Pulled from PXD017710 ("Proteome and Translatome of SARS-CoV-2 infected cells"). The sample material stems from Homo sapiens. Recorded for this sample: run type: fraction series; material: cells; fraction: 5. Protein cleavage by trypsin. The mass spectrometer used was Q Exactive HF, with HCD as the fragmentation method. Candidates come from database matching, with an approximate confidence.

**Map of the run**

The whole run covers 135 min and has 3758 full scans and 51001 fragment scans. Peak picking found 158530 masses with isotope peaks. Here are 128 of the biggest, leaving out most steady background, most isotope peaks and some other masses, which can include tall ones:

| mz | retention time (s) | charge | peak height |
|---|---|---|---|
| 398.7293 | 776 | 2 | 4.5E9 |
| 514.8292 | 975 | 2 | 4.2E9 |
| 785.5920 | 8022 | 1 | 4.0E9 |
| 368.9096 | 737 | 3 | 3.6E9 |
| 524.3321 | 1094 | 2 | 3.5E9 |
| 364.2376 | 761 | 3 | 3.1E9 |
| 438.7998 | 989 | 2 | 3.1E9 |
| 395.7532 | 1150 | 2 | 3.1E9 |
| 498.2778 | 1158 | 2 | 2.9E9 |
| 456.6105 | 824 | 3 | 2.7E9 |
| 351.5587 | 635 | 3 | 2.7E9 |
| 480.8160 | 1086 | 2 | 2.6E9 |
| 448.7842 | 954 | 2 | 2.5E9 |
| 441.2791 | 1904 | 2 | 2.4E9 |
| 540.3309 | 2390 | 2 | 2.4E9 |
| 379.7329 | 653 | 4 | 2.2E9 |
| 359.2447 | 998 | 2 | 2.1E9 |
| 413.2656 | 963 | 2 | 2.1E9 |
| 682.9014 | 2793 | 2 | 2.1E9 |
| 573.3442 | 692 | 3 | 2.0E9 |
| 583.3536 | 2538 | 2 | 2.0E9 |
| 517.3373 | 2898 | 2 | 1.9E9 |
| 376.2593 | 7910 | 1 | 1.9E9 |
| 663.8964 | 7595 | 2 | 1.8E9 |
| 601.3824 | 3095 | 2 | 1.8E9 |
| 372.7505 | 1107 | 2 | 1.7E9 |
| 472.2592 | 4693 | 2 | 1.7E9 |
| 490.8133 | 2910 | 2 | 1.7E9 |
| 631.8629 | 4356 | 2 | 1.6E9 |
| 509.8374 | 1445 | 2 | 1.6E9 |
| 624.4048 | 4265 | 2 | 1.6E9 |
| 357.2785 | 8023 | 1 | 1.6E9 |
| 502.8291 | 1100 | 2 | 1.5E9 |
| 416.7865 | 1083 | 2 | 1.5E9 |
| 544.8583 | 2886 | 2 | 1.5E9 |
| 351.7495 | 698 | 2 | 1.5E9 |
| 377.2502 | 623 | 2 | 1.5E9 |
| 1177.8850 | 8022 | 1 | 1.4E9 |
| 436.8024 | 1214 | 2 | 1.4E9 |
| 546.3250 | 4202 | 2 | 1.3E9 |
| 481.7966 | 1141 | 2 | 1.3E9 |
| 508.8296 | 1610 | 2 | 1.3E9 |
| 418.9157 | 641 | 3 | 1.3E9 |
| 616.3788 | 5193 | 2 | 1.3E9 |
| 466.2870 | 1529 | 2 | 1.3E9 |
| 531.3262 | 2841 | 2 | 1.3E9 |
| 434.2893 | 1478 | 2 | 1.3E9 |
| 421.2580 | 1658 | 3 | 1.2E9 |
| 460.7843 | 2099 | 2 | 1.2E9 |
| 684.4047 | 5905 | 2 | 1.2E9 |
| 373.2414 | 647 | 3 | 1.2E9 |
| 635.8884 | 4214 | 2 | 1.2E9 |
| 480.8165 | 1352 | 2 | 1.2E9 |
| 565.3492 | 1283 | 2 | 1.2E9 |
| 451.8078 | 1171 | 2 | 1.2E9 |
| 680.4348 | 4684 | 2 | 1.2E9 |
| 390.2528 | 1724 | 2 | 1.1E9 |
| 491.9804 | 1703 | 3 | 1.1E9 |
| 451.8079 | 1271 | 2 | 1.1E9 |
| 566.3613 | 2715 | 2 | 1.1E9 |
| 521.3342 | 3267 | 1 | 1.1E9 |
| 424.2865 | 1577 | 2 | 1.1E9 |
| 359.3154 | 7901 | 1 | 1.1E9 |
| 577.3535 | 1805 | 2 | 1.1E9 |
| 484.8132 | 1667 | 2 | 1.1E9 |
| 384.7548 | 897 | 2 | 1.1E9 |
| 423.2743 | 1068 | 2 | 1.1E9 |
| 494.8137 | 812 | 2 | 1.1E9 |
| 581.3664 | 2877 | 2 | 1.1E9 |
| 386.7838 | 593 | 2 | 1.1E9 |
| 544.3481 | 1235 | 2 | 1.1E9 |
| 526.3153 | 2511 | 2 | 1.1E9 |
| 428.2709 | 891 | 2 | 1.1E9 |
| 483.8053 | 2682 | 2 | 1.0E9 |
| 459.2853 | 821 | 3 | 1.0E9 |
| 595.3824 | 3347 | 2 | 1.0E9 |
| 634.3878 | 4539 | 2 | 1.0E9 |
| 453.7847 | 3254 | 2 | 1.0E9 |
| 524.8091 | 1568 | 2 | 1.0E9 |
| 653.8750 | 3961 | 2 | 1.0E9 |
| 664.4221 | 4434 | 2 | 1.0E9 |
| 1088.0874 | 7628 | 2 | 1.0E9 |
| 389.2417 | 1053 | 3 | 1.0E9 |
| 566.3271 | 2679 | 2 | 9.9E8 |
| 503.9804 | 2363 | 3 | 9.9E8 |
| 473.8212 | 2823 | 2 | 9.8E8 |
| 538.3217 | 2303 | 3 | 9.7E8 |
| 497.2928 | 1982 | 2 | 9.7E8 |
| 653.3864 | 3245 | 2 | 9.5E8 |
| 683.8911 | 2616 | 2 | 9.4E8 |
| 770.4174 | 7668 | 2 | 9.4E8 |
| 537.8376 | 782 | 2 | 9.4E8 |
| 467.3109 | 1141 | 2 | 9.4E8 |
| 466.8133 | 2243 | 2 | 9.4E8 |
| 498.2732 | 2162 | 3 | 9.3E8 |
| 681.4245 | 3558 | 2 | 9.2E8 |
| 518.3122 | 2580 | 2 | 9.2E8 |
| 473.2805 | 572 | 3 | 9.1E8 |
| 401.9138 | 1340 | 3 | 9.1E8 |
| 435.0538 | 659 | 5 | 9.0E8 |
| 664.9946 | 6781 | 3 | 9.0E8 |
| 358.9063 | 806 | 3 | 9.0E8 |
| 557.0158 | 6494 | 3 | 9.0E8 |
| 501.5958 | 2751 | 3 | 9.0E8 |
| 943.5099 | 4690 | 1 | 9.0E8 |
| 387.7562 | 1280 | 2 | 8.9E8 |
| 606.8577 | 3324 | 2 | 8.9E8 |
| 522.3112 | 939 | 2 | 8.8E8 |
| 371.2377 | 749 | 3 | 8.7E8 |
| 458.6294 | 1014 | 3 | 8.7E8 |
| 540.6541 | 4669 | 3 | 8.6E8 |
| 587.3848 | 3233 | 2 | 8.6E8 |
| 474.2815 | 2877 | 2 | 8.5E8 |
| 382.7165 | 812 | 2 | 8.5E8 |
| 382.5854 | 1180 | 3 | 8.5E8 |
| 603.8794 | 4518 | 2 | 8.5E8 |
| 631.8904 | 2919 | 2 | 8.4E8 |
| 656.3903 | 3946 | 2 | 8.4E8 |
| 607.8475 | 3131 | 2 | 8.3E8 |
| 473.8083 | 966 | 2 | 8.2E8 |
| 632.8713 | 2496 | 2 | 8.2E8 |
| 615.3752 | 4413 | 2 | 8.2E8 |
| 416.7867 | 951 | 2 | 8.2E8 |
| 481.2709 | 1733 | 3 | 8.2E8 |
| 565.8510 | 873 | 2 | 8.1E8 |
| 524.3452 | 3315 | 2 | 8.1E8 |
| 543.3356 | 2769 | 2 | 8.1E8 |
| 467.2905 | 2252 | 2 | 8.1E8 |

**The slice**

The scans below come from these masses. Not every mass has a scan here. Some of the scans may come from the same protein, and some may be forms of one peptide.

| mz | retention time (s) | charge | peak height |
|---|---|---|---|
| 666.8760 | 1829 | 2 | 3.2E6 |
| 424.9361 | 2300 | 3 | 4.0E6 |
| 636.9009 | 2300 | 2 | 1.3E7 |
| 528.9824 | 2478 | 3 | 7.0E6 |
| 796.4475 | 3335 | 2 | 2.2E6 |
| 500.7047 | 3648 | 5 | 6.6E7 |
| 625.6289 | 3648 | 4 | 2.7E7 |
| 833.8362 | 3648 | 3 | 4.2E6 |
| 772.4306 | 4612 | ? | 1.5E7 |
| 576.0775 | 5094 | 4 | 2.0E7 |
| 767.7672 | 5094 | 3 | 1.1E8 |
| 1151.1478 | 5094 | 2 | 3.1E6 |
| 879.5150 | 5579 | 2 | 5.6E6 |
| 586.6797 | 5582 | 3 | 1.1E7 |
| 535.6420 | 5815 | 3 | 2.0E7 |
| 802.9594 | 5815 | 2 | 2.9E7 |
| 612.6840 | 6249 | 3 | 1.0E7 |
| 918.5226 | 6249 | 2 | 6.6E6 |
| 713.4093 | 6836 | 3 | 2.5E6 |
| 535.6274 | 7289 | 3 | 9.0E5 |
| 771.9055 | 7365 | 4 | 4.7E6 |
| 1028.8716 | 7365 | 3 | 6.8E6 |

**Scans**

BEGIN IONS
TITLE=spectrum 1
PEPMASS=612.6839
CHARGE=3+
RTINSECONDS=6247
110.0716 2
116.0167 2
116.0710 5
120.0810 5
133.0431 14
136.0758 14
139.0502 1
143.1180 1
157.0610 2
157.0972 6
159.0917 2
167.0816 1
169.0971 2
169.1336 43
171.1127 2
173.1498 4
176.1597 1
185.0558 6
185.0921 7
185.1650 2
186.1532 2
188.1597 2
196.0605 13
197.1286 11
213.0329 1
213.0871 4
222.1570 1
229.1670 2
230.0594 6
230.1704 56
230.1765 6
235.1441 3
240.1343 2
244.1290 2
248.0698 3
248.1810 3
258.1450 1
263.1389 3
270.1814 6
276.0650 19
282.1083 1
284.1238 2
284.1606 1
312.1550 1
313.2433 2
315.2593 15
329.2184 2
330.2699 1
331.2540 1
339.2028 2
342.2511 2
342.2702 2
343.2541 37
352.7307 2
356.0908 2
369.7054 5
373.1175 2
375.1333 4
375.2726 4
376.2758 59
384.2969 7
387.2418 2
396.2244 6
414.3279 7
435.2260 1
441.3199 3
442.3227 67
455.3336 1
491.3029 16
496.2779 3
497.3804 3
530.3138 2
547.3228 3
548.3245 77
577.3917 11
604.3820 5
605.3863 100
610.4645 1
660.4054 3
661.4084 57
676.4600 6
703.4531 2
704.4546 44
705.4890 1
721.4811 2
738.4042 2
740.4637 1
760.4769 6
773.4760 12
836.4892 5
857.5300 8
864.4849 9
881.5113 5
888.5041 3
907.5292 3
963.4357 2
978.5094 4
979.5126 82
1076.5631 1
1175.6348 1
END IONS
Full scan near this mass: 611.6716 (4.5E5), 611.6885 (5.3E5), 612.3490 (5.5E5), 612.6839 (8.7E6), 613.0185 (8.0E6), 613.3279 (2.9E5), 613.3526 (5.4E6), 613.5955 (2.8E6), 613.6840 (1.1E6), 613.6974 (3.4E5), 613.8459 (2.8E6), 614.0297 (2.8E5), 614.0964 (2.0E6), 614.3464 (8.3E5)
Ranking:
* [+229.1629]-LVYVC[+57.0215]DPVLGDK[+229.1629] | 99%
Ions assigned: [(133.04, "Imm-C(cam)"), (136.08, "Imm-Y"), (143.12, "internal LG-CO"), (169.13, "internal PV-CO"), (171.11, "internal LG"), (185.09, "internal DP-CO"), (197.13, "internal PV"), (213.09, "internal DP"), (230.17, "tag ion"), (235.14, "internal VY-CO"), (248.07, "internal C[+57.0215]D-CO"), (263.14, "internal VY"), (270.18, "internal VLG"), (276.07, "internal C[+57.0215]D"), (312.16, "internal DPV"), (315.26, "a1"), (343.25, "b1"), (373.12, "internal C[+57.0215]DP"), (375.13, "internal VC[+57.0215]D"), (376.28, "y1"), (414.33, "a2"), (442.32, "b2"), (491.30, "y2"), (530.31, "y3-H2O"), (548.32, "y3"), (577.39, "a3"), (605.39, "b3"), (661.41, "y4"), (676.46, "a4"), (704.45, "b4"), (760.48, "y5"), (836.49, "a5"), (857.53, "y6"), (864.48, "b5"), (979.51, "b6"), (1076.56, "b7"), (1175.63, "b8")]

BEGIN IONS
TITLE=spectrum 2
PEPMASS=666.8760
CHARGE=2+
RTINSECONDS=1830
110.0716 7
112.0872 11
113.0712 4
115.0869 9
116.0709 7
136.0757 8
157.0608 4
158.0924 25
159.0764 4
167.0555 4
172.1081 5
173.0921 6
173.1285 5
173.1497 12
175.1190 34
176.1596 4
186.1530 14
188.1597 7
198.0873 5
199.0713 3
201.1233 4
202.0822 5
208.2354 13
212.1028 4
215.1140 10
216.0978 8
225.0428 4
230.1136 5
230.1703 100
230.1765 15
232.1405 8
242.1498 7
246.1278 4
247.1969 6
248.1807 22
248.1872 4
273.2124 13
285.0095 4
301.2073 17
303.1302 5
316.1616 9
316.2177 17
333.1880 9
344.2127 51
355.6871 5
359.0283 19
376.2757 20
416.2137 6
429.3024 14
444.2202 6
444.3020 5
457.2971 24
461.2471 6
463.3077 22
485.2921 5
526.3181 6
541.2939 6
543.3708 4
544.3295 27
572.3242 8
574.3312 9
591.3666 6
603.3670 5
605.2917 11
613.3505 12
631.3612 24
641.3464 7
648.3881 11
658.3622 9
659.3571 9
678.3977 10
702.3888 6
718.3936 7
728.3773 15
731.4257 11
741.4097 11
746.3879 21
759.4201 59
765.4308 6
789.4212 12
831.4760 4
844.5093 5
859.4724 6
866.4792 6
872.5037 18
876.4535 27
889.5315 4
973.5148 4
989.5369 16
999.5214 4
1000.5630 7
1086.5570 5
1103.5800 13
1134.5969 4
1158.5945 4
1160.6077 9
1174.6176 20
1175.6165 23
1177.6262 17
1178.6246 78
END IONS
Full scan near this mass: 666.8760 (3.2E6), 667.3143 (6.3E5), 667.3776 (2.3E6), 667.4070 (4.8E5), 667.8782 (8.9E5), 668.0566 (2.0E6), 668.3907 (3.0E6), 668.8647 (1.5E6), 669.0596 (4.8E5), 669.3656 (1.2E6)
Ranking:
* [+229.1629]-NLSSQLQTGR | 99%
Ions assigned: [(112.09, "Imm-R-NH3"), (158.09, "y1-NH3"), (175.12, "y1"), (215.11, "y2-NH3"), (230.17, "tag ion"), (232.14, "y2"), (303.13, "internal SSQ"), (316.16, "y3-NH3"), (316.22, "a1"), (333.19, "y3"), (344.21, "b1"), (416.21, "internal LSSQ"), (429.30, "a2"), (444.22, "y4-NH3"), (457.30, "b2"), (461.25, "y4"), (526.32, "b3-H2O"), (544.33, "b3"), (574.33, "y5"), (603.37, "a4"), (613.35, "b4-H2O"), (631.36, "b4"), (658.36, "precursor-NH3^2"), (702.39, "y6"), (731.43, "a5"), (741.41, "b5-H2O"), (759.42, "b5"), (789.42, "y7"), (844.51, "a6"), (872.50, "b6"), (876.45, "y8"), (989.54, "y9"), (1000.56, "b7")]

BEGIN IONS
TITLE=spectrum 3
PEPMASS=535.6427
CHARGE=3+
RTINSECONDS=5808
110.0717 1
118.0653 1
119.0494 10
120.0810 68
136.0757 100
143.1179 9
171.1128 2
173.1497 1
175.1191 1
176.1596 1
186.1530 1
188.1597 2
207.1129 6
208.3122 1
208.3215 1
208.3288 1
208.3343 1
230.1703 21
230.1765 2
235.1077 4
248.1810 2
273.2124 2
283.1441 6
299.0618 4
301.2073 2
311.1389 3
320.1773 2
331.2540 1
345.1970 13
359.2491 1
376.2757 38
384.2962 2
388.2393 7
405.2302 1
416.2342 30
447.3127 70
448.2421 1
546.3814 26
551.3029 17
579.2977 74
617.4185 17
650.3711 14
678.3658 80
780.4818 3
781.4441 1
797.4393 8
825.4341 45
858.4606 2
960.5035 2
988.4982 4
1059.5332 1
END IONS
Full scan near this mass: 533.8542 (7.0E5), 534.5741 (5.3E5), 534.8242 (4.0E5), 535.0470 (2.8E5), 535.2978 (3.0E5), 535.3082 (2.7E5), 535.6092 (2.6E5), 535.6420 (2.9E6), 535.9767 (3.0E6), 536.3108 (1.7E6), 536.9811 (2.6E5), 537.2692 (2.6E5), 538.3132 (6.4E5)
Ranking:
* [+229.1629]-DAYVFYAVAK[+229.1629] | 99%
Ions assigned: [(120.08, "Imm-F"), (136.08, "Imm-Y"), (143.12, "internal AV-CO"), (171.11, "internal AV"), (207.11, "internal AY-CO"), (230.17, "tag ion"), (235.11, "internal AY"), (283.14, "internal FY-CO"), (311.14, "internal FY"), (345.20, "b1"), (359.25, "y1-NH3"), (376.28, "y1"), (388.24, "a2"), (416.23, "b2"), (447.31, "y2"), (546.38, "y3"), (551.30, "a3"), (579.30, "b3"), (617.42, "y4"), (650.37, "a4"), (678.37, "b4"), (780.48, "y5"), (797.44, "a5"), (825.43, "b5"), (960.50, "a6"), (988.50, "b6"), (1059.53, "b7")]

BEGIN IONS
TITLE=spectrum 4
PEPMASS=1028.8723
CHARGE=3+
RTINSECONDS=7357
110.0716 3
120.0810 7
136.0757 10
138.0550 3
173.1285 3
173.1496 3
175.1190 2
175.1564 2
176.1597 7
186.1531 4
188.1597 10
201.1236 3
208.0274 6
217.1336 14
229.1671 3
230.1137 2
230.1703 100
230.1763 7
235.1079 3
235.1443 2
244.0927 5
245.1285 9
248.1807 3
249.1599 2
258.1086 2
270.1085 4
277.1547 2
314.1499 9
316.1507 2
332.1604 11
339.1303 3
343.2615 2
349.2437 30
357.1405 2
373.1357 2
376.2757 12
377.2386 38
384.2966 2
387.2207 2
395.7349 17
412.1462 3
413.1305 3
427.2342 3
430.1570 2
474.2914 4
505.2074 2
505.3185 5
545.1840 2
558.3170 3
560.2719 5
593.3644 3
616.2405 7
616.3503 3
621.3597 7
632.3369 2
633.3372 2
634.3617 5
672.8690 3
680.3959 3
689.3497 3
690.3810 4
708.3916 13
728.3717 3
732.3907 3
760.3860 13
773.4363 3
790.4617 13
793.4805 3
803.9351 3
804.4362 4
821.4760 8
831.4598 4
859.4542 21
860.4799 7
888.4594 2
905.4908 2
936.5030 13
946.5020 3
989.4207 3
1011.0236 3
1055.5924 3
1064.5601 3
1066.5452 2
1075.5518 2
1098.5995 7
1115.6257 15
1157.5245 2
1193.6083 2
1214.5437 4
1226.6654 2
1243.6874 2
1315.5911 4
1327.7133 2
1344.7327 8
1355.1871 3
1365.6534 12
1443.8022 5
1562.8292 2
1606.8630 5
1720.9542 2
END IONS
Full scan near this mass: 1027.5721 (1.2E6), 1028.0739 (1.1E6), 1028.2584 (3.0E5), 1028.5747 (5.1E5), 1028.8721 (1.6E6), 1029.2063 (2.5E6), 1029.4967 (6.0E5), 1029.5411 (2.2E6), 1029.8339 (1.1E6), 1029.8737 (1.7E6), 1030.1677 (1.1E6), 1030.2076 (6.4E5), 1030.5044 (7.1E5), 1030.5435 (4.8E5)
Ranking:
* [+229.1629]-FPFSIDQEGDIYVTQPLDREEK[+229.1629] | 99%
Ions assigned: [(120.08, "Imm-F"), (136.08, "Imm-Y"), (173.13, "internal SI-CO"), (201.12, "internal SI"), (217.13, "internal PF-CO"), (230.11, "internal TQ"), (230.17, "tag ion"), (235.11, "internal FS"), (244.09, "internal DQ"), (245.13, "internal PF"), (249.16, "internal IY-CO"), (258.11, "internal QE"), (277.15, "internal IY"), (314.15, "internal PFS-H2O"), (316.15, "internal SID"), (332.16, "internal PFS"), (349.24, "a1"), (373.14, "internal DQE"), (376.28, "y1"), (377.24, "b1"), (387.22, "y4-NH3^2"), (395.73, "y4^2"), (430.16, "internal DQEG"), (474.29, "b2"), (505.32, "y2"), (558.32, "y7^2"), (560.27, "internal PFSID"), (593.36, "a3"), (616.35, "y3-H2O"), (621.36, "b3"), (634.36, "y3"), (672.87, "y9^2"), (680.40, "a4"), (690.38, "b4-H2O"), (708.39, "b4"), (773.44, "y4-NH3"), (790.46, "y4"), (793.48, "a5"), (803.94, "y11^2"), (804.44, "y11^2 iso1"), (821.48, "b5"), (860.48, "y12^2"), (888.46, "y5-NH3"), (905.49, "y5"), (936.50, "b6"), (946.50, "y14^2"), (1011.02, "y15^2"), (1064.56, "b7"), (1066.55, "y16-NH3^2"), (1098.60, "y7-NH3"), (1115.63, "y7"), (1193.61, "b8"), (1226.67, "y8-NH3"), (1243.69, "y8"), (1327.71, "y9-NH3"), (1344.73, "y9"), (1365.65, "b10"), (1443.80, "y10"), (1606.86, "y11")]
Apparently also in the isolation window: [+229.1629]-MGPSSAVPGDSMQLAITGGNEEGFFTTR (3+), giving y1 175.12, b5 689.35, y6 728.37, b6 760.39, b7 859.45, y10 1157.52, y11 1214.54, y12 1315.59

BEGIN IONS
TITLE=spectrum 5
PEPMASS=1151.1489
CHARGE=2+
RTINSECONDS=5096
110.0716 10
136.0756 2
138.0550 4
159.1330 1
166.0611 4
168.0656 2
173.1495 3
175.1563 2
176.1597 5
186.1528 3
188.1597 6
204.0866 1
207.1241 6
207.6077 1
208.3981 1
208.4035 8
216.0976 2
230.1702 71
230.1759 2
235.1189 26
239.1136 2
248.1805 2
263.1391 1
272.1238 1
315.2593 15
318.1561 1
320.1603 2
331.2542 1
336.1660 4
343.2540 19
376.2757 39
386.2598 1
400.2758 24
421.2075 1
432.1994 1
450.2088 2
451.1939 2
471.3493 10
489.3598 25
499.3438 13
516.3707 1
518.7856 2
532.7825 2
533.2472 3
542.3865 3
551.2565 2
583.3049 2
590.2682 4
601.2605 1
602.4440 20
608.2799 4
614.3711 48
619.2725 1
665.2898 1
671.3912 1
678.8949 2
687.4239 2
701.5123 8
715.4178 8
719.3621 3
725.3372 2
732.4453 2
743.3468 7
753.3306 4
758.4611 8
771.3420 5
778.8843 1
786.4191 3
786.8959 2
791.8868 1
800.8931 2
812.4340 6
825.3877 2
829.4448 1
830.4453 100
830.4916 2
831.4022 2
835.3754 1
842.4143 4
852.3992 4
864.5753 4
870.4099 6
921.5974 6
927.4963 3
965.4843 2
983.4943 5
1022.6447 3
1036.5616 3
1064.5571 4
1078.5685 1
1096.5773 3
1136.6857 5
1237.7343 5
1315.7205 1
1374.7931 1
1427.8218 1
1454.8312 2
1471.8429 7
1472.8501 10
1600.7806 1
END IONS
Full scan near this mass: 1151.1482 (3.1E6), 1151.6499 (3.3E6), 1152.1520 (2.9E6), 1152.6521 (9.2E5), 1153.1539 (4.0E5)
Ranking:
* [+229.1629]-LGVDTDPHTNTGYVIIK[+229.1629] | 99%
Ions assigned: [(110.07, "Imm-H"), (136.08, "Imm-Y"), (207.12, "internal PH-CO"), (216.10, "internal TN"), (230.17, "tag ion"), (235.12, "internal PH"), (239.11, "internal HT"), (263.14, "internal YV"), (272.12, "internal GVD"), (315.26, "a1"), (318.16, "internal PHT-H2O"), (320.16, "internal GYV"), (336.17, "internal PHT"), (343.25, "b1"), (376.28, "y1"), (400.28, "b2"), (421.21, "internal TGYV"), (450.21, "internal PHTN"), (451.19, "internal TDPH"), (471.35, "a3"), (489.36, "y2"), (499.34, "b3"), (532.78, "b8^2"), (551.26, "internal PHTNT"), (583.30, "b9^2"), (602.44, "y3"), (608.28, "internal PHTNTG"), (614.37, "b4"), (678.89, "y10-H2O^2"), (687.42, "a5"), (701.51, "y4"), (715.42, "b5"), (719.36, "b12^2"), (791.89, "b13-H2O^2"), (800.89, "b13^2"), (812.43, "b6-H2O"), (830.45, "b6"), (864.58, "y5"), (921.60, "y6"), (927.50, "b7"), (1022.64, "y7"), (1036.56, "a8"), (1064.56, "b8"), (1136.69, "y8"), (1237.73, "y9"), (1374.79, "y10"), (1454.83, "y11-NH3"), (1471.84, "y11"), (1472.85, "y11 iso1"), (1600.78, "b13")]

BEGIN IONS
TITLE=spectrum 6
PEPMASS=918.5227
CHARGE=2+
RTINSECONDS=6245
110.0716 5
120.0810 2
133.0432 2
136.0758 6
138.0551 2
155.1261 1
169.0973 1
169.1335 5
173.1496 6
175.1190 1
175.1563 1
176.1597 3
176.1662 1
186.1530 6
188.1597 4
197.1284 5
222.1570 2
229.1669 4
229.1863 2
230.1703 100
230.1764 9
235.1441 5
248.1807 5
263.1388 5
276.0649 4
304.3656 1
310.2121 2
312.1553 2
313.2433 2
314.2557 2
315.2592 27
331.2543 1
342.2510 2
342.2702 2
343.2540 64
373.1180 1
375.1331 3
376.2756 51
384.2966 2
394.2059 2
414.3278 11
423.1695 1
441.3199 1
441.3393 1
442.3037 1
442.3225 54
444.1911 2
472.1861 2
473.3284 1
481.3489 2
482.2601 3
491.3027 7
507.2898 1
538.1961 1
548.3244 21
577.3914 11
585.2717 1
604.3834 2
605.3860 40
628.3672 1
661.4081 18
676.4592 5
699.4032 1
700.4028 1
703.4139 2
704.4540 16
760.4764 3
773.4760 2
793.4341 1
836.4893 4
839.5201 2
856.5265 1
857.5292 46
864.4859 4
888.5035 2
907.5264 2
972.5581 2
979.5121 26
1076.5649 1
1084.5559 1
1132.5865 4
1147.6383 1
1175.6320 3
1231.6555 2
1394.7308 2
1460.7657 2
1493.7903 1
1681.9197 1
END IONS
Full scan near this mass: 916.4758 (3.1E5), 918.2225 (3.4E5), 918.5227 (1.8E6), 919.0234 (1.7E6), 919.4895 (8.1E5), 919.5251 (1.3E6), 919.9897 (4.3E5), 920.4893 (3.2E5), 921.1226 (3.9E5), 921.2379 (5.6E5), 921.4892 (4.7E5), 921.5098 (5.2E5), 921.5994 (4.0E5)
The same neutral mass as scan 1, in a different charge state and at about the same time. The peaks in common include scan 1's b7, b8, y1, y2, y3, y4, y5 and y6.
Ranking:
* [+229.1629]-LVYVC[+57.0215]DPVLGDK[+229.1629] | 99%
Ions assigned: [(133.04, "Imm-C(cam)"), (136.08, "Imm-Y"), (169.13, "internal PV-CO"), (197.13, "internal PV"), (230.17, "tag ion"), (235.14, "internal VY-CO"), (263.14, "internal VY"), (276.06, "internal C[+57.0215]D"), (310.21, "internal PVL"), (312.16, "internal DPV"), (315.26, "a1"), (343.25, "b1"), (373.12, "internal C[+57.0215]DP"), (375.13, "internal VC[+57.0215]D"), (376.28, "y1"), (414.33, "a2"), (423.17, "internal YVC[+57.0215]"), (442.32, "b2"), (472.19, "internal VC[+57.0215]DP"), (482.26, "internal PVLGD"), (491.30, "y2"), (538.20, "internal YVC[+57.0215]D"), (548.32, "y3"), (577.39, "a3"), (605.39, "b3"), (661.41, "y4"), (676.46, "a4"), (704.45, "b4"), (760.48, "y5"), (836.49, "a5"), (839.52, "y6-H2O"), (857.53, "y6"), (864.49, "b5"), (972.56, "y7"), (979.51, "b6"), (1076.56, "b7"), (1132.59, "y8"), (1147.64, "a8"), (1175.63, "b8"), (1231.66, "y9"), (1394.73, "y10"), (1460.77, "b11"), (1493.79, "y11")]

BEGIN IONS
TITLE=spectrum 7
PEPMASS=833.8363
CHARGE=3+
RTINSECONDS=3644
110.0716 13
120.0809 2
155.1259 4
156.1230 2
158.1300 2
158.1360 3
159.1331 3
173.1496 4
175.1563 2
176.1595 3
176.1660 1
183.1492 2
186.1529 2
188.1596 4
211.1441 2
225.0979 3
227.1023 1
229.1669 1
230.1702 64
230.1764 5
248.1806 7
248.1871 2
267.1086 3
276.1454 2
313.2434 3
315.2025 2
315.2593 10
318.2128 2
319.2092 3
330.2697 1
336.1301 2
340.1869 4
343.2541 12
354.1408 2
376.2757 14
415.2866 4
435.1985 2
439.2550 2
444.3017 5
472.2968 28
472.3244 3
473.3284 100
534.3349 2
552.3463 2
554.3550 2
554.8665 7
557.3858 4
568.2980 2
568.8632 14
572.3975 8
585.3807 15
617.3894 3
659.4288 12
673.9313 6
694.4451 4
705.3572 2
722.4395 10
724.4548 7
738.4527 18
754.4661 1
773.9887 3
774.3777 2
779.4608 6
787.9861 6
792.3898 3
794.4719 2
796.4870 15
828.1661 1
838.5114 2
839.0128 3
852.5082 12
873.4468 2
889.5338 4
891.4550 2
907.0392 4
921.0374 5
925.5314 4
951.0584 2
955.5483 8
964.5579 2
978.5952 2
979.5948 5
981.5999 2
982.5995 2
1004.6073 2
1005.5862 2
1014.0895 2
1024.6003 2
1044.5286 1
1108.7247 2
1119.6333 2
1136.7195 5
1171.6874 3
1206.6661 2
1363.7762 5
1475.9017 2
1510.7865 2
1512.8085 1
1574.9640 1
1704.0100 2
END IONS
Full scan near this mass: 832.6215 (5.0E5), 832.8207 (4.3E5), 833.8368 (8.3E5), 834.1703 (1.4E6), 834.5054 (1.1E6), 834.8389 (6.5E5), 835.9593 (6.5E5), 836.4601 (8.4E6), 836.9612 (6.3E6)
Ranking:
* [+229.1629]-IELHGK[+229.1629]PIEVEHSVPK[+229.1629] | 99%
Ions assigned: [(110.07, "Imm-H"), (183.15, "internal PI-CO"), (211.14, "internal PI"), (225.10, "internal HS"), (230.17, "tag ion"), (267.11, "internal EH"), (315.26, "a1"), (336.13, "internal EHS-H2O"), (340.19, "internal PIE"), (343.25, "b1"), (354.14, "internal EHS"), (376.28, "y1"), (415.29, "internal GK[+229.1629]"), (439.26, "internal PIEV"), (444.30, "a2"), (472.30, "b2"), (473.33, "y2"), (552.35, "internal HGK[+229.1629]"), (557.39, "a3"), (568.30, "internal PIEVE"), (568.86, "b6^2"), (572.40, "y3"), (585.38, "b3"), (617.39, "b7^2"), (659.43, "y4"), (673.93, "b8^2"), (694.45, "a4"), (705.36, "internal PIEVEH"), (722.44, "b4"), (738.45, "b9^2"), (779.46, "b5"), (787.99, "b10^2"), (796.49, "y5"), (828.17, "precursor-NH3^3"), (852.51, "b11^2"), (889.53, "y12^2"), (921.04, "b12^2"), (925.53, "y6"), (955.55, "b13-H2O^2"), (964.56, "b13^2"), (1014.09, "b14^2"), (1024.60, "y7"), (1108.72, "a6"), (1136.72, "b6"), (1363.78, "y10"), (1475.90, "b9"), (1574.96, "b10"), (1704.01, "b11")]

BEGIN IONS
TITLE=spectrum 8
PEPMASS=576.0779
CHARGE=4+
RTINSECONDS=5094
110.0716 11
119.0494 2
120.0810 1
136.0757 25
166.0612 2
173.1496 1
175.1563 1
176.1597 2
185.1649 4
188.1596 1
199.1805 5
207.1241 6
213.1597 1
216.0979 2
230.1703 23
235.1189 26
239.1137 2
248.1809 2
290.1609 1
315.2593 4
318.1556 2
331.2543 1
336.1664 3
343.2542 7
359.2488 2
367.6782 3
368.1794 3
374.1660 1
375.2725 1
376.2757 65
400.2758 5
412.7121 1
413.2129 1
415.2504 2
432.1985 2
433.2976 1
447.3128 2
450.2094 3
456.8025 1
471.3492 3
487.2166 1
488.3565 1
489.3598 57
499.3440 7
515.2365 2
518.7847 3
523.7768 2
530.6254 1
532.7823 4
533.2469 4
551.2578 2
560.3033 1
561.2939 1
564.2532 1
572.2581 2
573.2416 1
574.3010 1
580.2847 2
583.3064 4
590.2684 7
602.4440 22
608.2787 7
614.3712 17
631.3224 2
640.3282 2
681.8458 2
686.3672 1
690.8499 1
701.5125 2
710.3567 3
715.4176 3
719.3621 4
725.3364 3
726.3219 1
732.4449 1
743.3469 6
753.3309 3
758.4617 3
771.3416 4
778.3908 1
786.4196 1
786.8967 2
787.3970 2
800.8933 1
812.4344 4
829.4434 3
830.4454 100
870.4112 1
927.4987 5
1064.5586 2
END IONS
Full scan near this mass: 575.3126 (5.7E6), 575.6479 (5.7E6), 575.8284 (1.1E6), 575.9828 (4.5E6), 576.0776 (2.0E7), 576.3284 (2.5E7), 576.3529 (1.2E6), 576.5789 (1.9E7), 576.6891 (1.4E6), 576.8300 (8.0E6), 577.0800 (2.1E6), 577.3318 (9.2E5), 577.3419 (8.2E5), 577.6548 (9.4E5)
The same neutral mass as scan 5, in a different charge state and at about the same time. Recurring here: that scan's b8^2, b9^2, b12^2, b13^2, y1, y2, y3 and y4.
Ranking:
* [+229.1629]-LGVDTDPHTNTGYVIIK[+229.1629] | 99%
Ions assigned: [(110.07, "Imm-H"), (136.08, "Imm-Y"), (185.16, "internal VI-CO"), (207.12, "internal PH-CO"), (213.16, "internal VI"), (216.10, "internal TN"), (230.17, "tag ion"), (235.12, "internal PH"), (239.11, "internal HT"), (315.26, "a1"), (318.16, "internal PHT-H2O"), (336.17, "internal PHT"), (343.25, "b1"), (359.25, "y1-NH3"), (374.17, "internal TNTG"), (376.28, "y1"), (400.28, "b2"), (450.21, "internal PHTN"), (471.35, "a3"), (489.36, "y2"), (499.34, "b3"), (523.78, "b8-H2O^2"), (532.78, "b8^2"), (551.26, "internal PHTNT"), (574.30, "b9-H2O^2"), (583.31, "b9^2"), (602.44, "y3"), (608.28, "internal PHTNTG"), (614.37, "b4"), (631.32, "b10-H2O^2"), (640.33, "b10^2"), (681.85, "b11-H2O^2"), (690.85, "b11^2"), (701.51, "y4"), (710.36, "b12-H2O^2"), (715.42, "b5"), (719.36, "b12^2"), (800.89, "b13^2"), (812.43, "b6-H2O"), (830.45, "b6"), (927.50, "b7"), (1064.56, "b8")]

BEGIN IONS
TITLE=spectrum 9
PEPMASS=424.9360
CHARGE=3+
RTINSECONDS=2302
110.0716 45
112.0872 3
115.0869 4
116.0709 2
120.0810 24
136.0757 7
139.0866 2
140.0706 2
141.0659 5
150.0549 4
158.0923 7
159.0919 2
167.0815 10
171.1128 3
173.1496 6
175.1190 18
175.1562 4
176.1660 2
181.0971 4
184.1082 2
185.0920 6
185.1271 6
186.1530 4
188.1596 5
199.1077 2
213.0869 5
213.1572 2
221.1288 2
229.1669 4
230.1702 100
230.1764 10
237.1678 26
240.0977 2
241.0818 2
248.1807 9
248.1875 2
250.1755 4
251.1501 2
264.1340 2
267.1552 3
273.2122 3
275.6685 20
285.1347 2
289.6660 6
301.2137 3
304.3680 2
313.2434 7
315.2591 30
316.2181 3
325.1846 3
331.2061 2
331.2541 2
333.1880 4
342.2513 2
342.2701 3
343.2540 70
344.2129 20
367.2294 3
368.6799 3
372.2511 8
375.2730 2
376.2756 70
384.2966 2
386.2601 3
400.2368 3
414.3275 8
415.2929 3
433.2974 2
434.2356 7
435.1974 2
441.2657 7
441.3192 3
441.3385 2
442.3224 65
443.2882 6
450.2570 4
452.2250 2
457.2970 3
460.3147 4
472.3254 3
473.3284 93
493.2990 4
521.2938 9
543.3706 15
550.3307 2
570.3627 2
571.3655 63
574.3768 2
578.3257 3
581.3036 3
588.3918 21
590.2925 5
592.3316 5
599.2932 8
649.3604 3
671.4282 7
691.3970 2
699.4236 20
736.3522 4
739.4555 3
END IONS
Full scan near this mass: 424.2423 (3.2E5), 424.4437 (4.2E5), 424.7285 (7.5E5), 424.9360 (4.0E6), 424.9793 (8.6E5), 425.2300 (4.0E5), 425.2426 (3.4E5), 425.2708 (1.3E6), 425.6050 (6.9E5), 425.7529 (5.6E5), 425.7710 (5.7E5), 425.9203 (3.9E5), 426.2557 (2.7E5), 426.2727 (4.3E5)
Ranking:
* [+229.1629]-IVEQTPK[+229.1629] | 95%
Ions assigned: [(171.11, "internal TP-CO"), (181.10, "internal TP-H2O"), (199.11, "internal TP"), (230.17, "tag ion"), (237.17, "y2^2"), (315.26, "a1"), (343.25, "b1"), (376.28, "y1"), (414.33, "a2"), (442.32, "b2"), (473.33, "y2"), (543.37, "a3"), (571.37, "b3"), (574.38, "y3"), (671.43, "a4"), (699.42, "b4")]

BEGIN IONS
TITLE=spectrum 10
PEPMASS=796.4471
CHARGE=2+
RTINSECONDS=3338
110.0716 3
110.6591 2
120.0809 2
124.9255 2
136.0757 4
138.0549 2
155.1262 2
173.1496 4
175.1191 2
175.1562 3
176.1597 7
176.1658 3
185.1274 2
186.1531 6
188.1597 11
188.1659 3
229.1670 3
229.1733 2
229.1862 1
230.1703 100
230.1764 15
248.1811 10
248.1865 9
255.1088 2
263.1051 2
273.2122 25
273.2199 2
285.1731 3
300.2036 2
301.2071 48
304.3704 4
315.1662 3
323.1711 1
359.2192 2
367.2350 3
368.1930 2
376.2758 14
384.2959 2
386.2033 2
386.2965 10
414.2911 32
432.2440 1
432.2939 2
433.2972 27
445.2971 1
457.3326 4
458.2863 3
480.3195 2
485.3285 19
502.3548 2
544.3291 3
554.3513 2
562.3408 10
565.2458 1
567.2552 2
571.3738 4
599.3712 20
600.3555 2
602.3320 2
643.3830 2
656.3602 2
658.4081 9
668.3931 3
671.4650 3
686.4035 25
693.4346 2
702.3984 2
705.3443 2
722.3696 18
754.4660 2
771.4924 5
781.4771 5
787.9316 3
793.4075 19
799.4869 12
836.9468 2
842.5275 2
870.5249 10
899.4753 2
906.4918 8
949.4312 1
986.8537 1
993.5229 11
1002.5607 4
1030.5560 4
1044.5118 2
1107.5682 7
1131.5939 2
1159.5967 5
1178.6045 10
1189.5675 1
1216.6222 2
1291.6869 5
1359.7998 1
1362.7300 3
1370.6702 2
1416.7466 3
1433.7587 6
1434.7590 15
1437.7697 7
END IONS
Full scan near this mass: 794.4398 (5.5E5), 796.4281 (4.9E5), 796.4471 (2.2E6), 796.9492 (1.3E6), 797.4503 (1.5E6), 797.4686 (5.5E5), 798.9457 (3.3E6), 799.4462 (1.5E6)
Ranking: no reliable match

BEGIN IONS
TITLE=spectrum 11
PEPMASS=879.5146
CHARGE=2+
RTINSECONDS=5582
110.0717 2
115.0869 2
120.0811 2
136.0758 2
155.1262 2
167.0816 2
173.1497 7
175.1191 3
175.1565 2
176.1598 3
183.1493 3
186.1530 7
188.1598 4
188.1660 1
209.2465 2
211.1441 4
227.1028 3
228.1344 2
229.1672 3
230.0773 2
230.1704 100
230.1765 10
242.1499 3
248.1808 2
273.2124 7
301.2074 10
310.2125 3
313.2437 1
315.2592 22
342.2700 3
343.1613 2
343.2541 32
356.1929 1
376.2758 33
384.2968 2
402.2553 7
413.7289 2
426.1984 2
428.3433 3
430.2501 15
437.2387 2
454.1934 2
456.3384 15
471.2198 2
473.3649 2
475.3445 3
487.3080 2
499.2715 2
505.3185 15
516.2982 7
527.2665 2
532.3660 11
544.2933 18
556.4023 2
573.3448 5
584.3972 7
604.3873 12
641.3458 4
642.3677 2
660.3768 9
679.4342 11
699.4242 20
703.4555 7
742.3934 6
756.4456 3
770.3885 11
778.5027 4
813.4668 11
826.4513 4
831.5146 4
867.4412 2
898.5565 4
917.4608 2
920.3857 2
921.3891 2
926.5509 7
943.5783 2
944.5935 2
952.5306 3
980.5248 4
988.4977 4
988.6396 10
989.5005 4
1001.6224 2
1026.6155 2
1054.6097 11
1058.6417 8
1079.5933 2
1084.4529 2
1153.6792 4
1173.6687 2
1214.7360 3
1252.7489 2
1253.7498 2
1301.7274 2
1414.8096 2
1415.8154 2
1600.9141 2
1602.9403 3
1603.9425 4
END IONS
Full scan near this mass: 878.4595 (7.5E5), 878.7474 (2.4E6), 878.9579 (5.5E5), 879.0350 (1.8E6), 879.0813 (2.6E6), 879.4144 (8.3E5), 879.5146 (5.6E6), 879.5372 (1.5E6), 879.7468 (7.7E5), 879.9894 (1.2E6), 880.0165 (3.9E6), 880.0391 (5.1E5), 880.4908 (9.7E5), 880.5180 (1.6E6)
Ranking:
* [+229.1629]-AENPEPLVFGVK[+229.1629] | 99%
Ions assigned: [(120.08, "Imm-F"), (230.17, "tag ion"), (273.21, "a1"), (301.21, "b1"), (310.21, "internal PLV"), (376.28, "y1"), (402.26, "a2"), (430.25, "b2"), (437.24, "internal PEPL"), (475.34, "y2"), (516.30, "a3"), (527.27, "b3-NH3"), (532.37, "y3"), (544.29, "b3"), (641.35, "b4"), (679.43, "y4"), (742.39, "a5"), (770.39, "b5"), (778.50, "y5"), (867.44, "b6"), (952.53, "a7"), (980.52, "b7"), (988.64, "y7"), (1079.59, "b8"), (1214.74, "y9")]
Apparently also in the isolation window: [+229.1629]-ILQDGGLQVVEK[+229.1629] (2+), giving b2 456.34, y2 505.32, b3 584.40, y3 604.39, b4 699.42, y4 703.46, b5 756.45, b6 813.47, y5 831.51, b7 926.55, y6 944.59, y7 1001.62, b8 1054.61, y8 1058.64, b9 1153.68, y9 1173.67, b10 1252.75, y10 1301.73, y11 1414.81

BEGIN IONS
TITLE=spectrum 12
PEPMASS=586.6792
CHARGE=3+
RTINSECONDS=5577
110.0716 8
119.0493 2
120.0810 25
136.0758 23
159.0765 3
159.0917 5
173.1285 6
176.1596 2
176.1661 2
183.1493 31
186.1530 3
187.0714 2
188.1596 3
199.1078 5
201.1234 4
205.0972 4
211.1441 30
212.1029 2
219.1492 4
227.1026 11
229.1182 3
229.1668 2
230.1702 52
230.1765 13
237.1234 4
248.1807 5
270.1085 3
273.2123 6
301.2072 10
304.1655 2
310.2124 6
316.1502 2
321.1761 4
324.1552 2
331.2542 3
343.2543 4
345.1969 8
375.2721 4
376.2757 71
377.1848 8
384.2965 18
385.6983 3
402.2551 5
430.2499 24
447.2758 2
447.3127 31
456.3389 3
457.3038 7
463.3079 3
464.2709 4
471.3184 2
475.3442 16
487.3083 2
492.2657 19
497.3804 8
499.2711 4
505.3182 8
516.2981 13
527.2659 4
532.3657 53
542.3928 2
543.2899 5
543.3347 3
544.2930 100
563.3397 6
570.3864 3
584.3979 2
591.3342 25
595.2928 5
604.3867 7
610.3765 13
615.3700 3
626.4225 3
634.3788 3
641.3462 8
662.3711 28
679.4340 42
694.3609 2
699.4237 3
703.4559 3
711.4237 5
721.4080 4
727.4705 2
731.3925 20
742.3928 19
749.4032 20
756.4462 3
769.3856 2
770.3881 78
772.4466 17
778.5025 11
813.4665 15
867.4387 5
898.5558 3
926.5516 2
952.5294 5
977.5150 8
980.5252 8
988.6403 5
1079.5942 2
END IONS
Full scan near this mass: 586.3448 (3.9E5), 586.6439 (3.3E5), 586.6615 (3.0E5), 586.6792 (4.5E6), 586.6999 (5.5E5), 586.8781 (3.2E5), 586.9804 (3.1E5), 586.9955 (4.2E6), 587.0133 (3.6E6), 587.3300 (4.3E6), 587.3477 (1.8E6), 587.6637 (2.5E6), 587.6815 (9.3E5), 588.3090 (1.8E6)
The same neutral mass as scan 11, in a different charge state and at about the same time. Shared peaks include that scan's b7, b8, y1, y2, y3, y4, y5 and y7.
Ranking:
* [+229.1629]-AENPEPLVFGVK[+229.1629] | 99%
Ions assigned: [(120.08, "Imm-F"), (183.15, "internal PL-CO"), (199.11, "internal PE-CO"), (205.10, "internal FG"), (211.14, "internal PL"), (212.10, "internal NP"), (227.10, "internal PE"), (230.17, "tag ion"), (273.21, "a1"), (301.21, "b1"), (304.17, "internal VFG"), (310.21, "internal PLV"), (324.16, "internal PEP"), (376.28, "y1"), (402.26, "a2"), (430.25, "b2"), (475.34, "y2"), (516.30, "a3"), (527.27, "b3-NH3"), (532.37, "y3"), (544.29, "b3"), (641.35, "b4"), (679.43, "y4"), (742.39, "a5"), (770.39, "b5"), (778.50, "y5"), (867.44, "b6"), (952.53, "a7"), (980.53, "b7"), (988.64, "y7"), (1079.59, "b8")]
Apparently also in the isolation window: [+229.1629]-ILQDGGLQVVEK[+229.1629] (3+), giving b2 456.34, y2 505.32, b3 584.40, y3 604.39, b4 699.42, y4 703.46, b5 756.45, b6 813.47, b7 926.55

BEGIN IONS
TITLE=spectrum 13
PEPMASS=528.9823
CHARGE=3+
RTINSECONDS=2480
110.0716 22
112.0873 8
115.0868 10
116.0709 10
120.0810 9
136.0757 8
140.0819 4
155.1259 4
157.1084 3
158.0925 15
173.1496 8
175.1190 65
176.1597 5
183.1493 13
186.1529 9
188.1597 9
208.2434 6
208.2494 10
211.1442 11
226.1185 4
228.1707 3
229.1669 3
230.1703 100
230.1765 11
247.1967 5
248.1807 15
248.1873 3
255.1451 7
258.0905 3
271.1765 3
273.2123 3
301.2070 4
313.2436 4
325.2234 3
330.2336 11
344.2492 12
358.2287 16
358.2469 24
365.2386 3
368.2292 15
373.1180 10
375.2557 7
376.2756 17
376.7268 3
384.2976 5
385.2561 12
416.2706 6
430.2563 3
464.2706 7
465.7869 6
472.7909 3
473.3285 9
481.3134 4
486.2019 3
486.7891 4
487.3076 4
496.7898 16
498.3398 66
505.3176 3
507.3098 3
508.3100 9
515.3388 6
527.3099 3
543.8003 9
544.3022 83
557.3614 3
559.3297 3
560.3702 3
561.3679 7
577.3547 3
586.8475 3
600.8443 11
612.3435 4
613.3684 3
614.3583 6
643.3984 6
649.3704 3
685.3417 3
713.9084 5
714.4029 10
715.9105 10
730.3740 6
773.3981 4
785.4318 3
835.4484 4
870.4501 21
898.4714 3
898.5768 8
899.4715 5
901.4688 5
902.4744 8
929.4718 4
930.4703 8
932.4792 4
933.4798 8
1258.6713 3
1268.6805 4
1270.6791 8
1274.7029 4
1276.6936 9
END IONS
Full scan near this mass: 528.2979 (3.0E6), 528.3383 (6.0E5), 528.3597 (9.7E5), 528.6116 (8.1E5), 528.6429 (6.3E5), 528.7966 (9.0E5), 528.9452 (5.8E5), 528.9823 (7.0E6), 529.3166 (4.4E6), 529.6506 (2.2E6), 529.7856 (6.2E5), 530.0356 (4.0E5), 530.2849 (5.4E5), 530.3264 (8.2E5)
Ranking:
* [+229.1629]-QK[+229.1629]PC[+57.0215]DLPLR | 99%
Ions assigned: [(112.09, "Imm-R-NH3"), (157.11, "y1-H2O"), (158.09, "y1-NH3"), (175.12, "y1"), (230.17, "tag ion"), (271.18, "y2-NH3"), (330.23, "a1"), (358.23, "b1"), (358.25, "b2^2"), (368.23, "y3-NH3"), (373.12, "internal PC[+57.0215]D"), (385.26, "y3"), (481.31, "y4-NH3"), (486.20, "internal PC[+57.0215]DL"), (486.79, "b4^2"), (498.34, "y4"), (544.30, "b5^2"), (600.84, "b6^2"), (613.37, "y5"), (614.36, "y8^2"), (649.37, "b7^2"), (730.37, "internal K[+229.1629]PC[+57.0215]D"), (773.40, "y6"), (870.45, "y7")]

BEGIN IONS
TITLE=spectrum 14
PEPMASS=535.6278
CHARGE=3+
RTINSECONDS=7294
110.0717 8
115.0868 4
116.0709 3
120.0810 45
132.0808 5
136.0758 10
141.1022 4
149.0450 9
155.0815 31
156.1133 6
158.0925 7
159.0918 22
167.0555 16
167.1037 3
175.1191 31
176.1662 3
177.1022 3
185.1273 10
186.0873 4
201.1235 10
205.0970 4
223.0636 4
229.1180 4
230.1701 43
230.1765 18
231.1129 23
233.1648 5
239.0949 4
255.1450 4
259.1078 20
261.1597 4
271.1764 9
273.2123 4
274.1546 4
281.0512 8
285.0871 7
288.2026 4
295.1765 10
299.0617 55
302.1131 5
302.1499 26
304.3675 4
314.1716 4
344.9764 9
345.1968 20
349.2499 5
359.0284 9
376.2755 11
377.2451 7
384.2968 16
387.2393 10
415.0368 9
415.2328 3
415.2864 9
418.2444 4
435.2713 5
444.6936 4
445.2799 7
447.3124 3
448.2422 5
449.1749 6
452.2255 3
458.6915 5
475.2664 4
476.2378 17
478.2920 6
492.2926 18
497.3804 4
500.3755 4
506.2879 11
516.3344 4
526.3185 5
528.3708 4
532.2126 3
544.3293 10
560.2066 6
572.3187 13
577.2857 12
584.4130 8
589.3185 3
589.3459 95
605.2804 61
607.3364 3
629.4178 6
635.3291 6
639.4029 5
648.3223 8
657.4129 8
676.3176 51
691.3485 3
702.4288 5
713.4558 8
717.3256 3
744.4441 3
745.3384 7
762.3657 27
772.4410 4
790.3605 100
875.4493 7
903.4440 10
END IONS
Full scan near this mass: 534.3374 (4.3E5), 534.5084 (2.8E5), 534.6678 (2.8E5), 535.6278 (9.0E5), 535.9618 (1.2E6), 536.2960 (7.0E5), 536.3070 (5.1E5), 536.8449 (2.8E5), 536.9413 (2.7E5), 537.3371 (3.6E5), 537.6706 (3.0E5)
Ranking:
* [+229.1629]-DMEANLLPGFLR | 99%
Ions assigned: [(120.08, "Imm-F"), (155.08, "internal PG"), (158.09, "y1-NH3"), (175.12, "y1"), (177.10, "internal GF-CO"), (186.09, "internal AN"), (205.10, "internal GF"), (230.17, "tag ion"), (233.16, "internal FL-CO"), (261.16, "internal FL"), (271.18, "y2-NH3"), (288.20, "y2"), (295.18, "y5^2"), (302.15, "internal PGF"), (345.20, "b1"), (415.23, "internal LPGF"), (418.24, "y3-NH3"), (435.27, "y3"), (448.24, "a2"), (475.27, "y4-NH3"), (476.24, "b2"), (492.29, "y4"), (572.32, "y5-NH3"), (577.29, "a3"), (589.35, "y5"), (605.28, "b3"), (648.32, "a4"), (676.32, "b4"), (702.43, "y6"), (762.37, "a5"), (790.36, "b5"), (875.45, "a6"), (903.44, "b6")]

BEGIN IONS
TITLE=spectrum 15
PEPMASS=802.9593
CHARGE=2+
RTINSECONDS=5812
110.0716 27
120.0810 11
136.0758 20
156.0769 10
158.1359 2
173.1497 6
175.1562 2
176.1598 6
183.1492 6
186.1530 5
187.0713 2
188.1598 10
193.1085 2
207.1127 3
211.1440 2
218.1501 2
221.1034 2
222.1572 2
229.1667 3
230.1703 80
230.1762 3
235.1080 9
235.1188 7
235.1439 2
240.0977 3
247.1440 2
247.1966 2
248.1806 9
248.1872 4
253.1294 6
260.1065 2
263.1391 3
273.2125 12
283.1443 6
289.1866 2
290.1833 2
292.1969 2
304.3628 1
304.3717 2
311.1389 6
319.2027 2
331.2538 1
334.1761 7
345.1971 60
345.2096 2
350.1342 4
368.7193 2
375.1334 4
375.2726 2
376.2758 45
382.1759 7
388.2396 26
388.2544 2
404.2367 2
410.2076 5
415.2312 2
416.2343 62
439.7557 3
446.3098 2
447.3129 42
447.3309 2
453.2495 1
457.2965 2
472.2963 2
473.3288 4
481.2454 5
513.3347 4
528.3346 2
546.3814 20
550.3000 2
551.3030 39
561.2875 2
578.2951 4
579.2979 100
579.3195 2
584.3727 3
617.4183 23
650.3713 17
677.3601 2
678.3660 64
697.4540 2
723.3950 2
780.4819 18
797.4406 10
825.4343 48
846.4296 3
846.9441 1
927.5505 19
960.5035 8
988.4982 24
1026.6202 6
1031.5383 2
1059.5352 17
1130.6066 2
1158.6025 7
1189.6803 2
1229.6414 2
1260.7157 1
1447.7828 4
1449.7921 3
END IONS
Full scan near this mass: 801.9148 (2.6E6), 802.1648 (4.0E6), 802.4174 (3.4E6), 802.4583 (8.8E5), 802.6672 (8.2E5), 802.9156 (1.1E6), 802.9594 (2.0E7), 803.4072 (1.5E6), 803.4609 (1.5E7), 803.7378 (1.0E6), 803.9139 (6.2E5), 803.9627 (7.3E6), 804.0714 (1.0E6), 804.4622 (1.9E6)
Same neutral mass as scan 3, at another charge and at about the same time. Recurring here: that scan's b5, b6, b7, y1, y2, y3, y4 and y5.
Ranking:
* [+229.1629]-DAYVFYAVAK[+229.1629] | 99%
Ions assigned: [(120.08, "Imm-F"), (136.08, "Imm-Y"), (207.11, "internal AY-CO"), (230.17, "tag ion"), (235.11, "internal AY"), (235.14, "internal YV-CO"), (247.14, "internal VF"), (263.14, "internal YV"), (283.14, "internal FY-CO"), (311.14, "internal FY"), (334.18, "internal AYV"), (345.20, "b1"), (376.28, "y1"), (382.18, "internal FYA"), (388.24, "a2"), (410.21, "internal YVF"), (416.23, "b2"), (447.31, "y2"), (481.25, "internal AYVF"), (546.38, "y3"), (551.30, "a3"), (561.29, "b3-H2O"), (579.30, "b3"), (617.42, "y4"), (650.37, "a4"), (678.37, "b4"), (780.48, "y5"), (797.44, "a5"), (825.43, "b5"), (927.55, "y6"), (960.50, "a6"), (988.50, "b6"), (1026.62, "y7"), (1031.54, "a7"), (1059.54, "b7"), (1130.61, "a8"), (1158.60, "b8"), (1189.68, "y8"), (1229.64, "b9"), (1260.72, "y9")]

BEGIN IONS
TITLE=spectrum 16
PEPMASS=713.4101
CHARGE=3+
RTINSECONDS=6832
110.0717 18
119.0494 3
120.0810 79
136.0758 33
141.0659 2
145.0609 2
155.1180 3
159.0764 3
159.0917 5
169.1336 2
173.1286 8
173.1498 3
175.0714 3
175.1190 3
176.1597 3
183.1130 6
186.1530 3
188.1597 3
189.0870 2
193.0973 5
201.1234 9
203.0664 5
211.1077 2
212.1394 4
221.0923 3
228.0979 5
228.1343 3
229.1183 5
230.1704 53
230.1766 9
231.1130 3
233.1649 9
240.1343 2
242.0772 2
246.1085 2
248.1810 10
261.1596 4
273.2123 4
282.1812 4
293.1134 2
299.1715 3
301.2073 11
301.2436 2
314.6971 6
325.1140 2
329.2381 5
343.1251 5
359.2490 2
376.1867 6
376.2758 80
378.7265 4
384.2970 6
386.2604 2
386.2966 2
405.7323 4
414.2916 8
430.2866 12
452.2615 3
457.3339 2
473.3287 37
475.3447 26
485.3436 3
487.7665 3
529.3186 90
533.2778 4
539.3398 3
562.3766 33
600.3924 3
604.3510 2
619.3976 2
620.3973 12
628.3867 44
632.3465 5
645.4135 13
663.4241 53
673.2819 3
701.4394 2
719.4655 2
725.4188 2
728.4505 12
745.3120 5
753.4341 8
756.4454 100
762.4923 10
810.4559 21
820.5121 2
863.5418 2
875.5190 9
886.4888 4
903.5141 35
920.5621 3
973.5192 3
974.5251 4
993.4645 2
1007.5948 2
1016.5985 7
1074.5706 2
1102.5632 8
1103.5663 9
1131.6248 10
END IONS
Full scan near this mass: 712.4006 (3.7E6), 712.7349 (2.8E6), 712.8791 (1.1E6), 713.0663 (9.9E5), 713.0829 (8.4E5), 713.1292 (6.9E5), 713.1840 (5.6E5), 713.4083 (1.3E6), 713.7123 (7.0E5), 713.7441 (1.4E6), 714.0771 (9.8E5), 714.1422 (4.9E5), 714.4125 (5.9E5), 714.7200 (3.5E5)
Ranking:
* [+229.1629]-ALDVQFLDSGTVTSVK[+229.1629] | 99%
Ions assigned: [(120.08, "Imm-F"), (141.07, "internal GT-H2O"), (145.06, "internal SG"), (159.08, "internal GT"), (173.13, "internal TV-CO"), (175.07, "internal DS-CO"), (183.11, "internal TV-H2O"), (189.09, "internal TS"), (201.12, "internal TV"), (203.07, "internal DS"), (228.10, "internal SGT-H2O"), (228.13, "internal VQ"), (229.12, "internal LD"), (230.17, "tag ion"), (233.16, "internal FL-CO"), (246.11, "internal SGT"), (261.16, "internal FL"), (273.21, "a1"), (301.21, "b1"), (359.25, "y1-NH3"), (376.19, "internal FLD"), (376.28, "y1"), (386.30, "a2"), (414.29, "b2"), (457.33, "y2-H2O"), (475.34, "y2"), (529.32, "b3"), (562.38, "y3"), (600.39, "a4"), (628.39, "b4"), (645.41, "y4-H2O"), (663.42, "y4"), (728.45, "a5"), (756.45, "b5"), (762.49, "y5"), (863.54, "y6"), (875.52, "a6"), (886.49, "b6-NH3"), (903.51, "b6"), (920.56, "y7"), (1007.59, "y8"), (1016.60, "b7"), (1131.62, "b8")]

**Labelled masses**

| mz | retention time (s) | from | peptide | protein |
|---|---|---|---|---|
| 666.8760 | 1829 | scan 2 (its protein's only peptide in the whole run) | [+229.1629]-NLSSQLQTGR | MDN1 (rests on one peptide) |
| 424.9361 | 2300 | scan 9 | [+229.1629]-IVEQTPK[+229.1629] | CDH17 |
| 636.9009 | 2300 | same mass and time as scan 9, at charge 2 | [+229.1629]-IVEQTPK[+229.1629] | CDH17 |
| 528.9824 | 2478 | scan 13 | [+229.1629]-QK[+229.1629]PC[+57.0215]DLPLR | IGF2BP3 |
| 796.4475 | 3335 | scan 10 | unlabelled | - |
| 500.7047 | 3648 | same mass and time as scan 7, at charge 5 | [+229.1629]-IELHGK[+229.1629]PIEVEHSVPK[+229.1629] | IGF2BP3 |
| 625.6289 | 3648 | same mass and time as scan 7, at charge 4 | [+229.1629]-IELHGK[+229.1629]PIEVEHSVPK[+229.1629] | IGF2BP3 |
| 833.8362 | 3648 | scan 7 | [+229.1629]-IELHGK[+229.1629]PIEVEHSVPK[+229.1629] | IGF2BP3 |
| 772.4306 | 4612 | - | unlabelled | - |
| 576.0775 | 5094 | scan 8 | [+229.1629]-LGVDTDPHTNTGYVIIK[+229.1629] | CDH17 |
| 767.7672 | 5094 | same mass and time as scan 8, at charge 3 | [+229.1629]-LGVDTDPHTNTGYVIIK[+229.1629] | CDH17 |
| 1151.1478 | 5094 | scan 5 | [+229.1629]-LGVDTDPHTNTGYVIIK[+229.1629] | CDH17 |
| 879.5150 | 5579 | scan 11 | [+229.1629]-AENPEPLVFGVK[+229.1629] | CDH17 |
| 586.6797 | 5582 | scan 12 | [+229.1629]-AENPEPLVFGVK[+229.1629] | CDH17 |
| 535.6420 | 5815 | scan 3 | [+229.1629]-DAYVFYAVAK[+229.1629] | CDH17 |
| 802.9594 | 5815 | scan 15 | [+229.1629]-DAYVFYAVAK[+229.1629] | CDH17 |
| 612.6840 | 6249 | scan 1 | [+229.1629]-LVYVC[+57.0215]DPVLGDK[+229.1629] | PDXK |
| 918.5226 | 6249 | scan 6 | [+229.1629]-LVYVC[+57.0215]DPVLGDK[+229.1629] | PDXK |
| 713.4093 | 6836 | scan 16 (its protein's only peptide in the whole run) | [+229.1629]-ALDVQFLDSGTVTSVK[+229.1629] | TDRD7 (rests on one peptide) |
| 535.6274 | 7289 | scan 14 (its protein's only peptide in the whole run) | [+229.1629]-DMEANLLPGFLR | ORC5 (rests on one peptide) |
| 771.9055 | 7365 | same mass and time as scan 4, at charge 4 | [+229.1629]-FPFSIDQEGDIYVTQPLDREEK[+229.1629] | CDH17 |
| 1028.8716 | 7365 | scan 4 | [+229.1629]-FPFSIDQEGDIYVTQPLDREEK[+229.1629] | CDH17 |

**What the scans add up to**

- Scans 3, 4, 5, 8, 9, 11, 12 and 15: 5 peptides of Cadherin-17 (CDH17, Q12864). These scans cover residues 282-313, 381-387, 500-516 and 533-544 of its 832 residues.
- Scans 7 and 13: 2 peptides of Insulin-like growth factor 2 mRNA-binding protein 3 (IGF2BP3, O00425). These scans cover residues 61-76 and 191-199 of its 579 residues.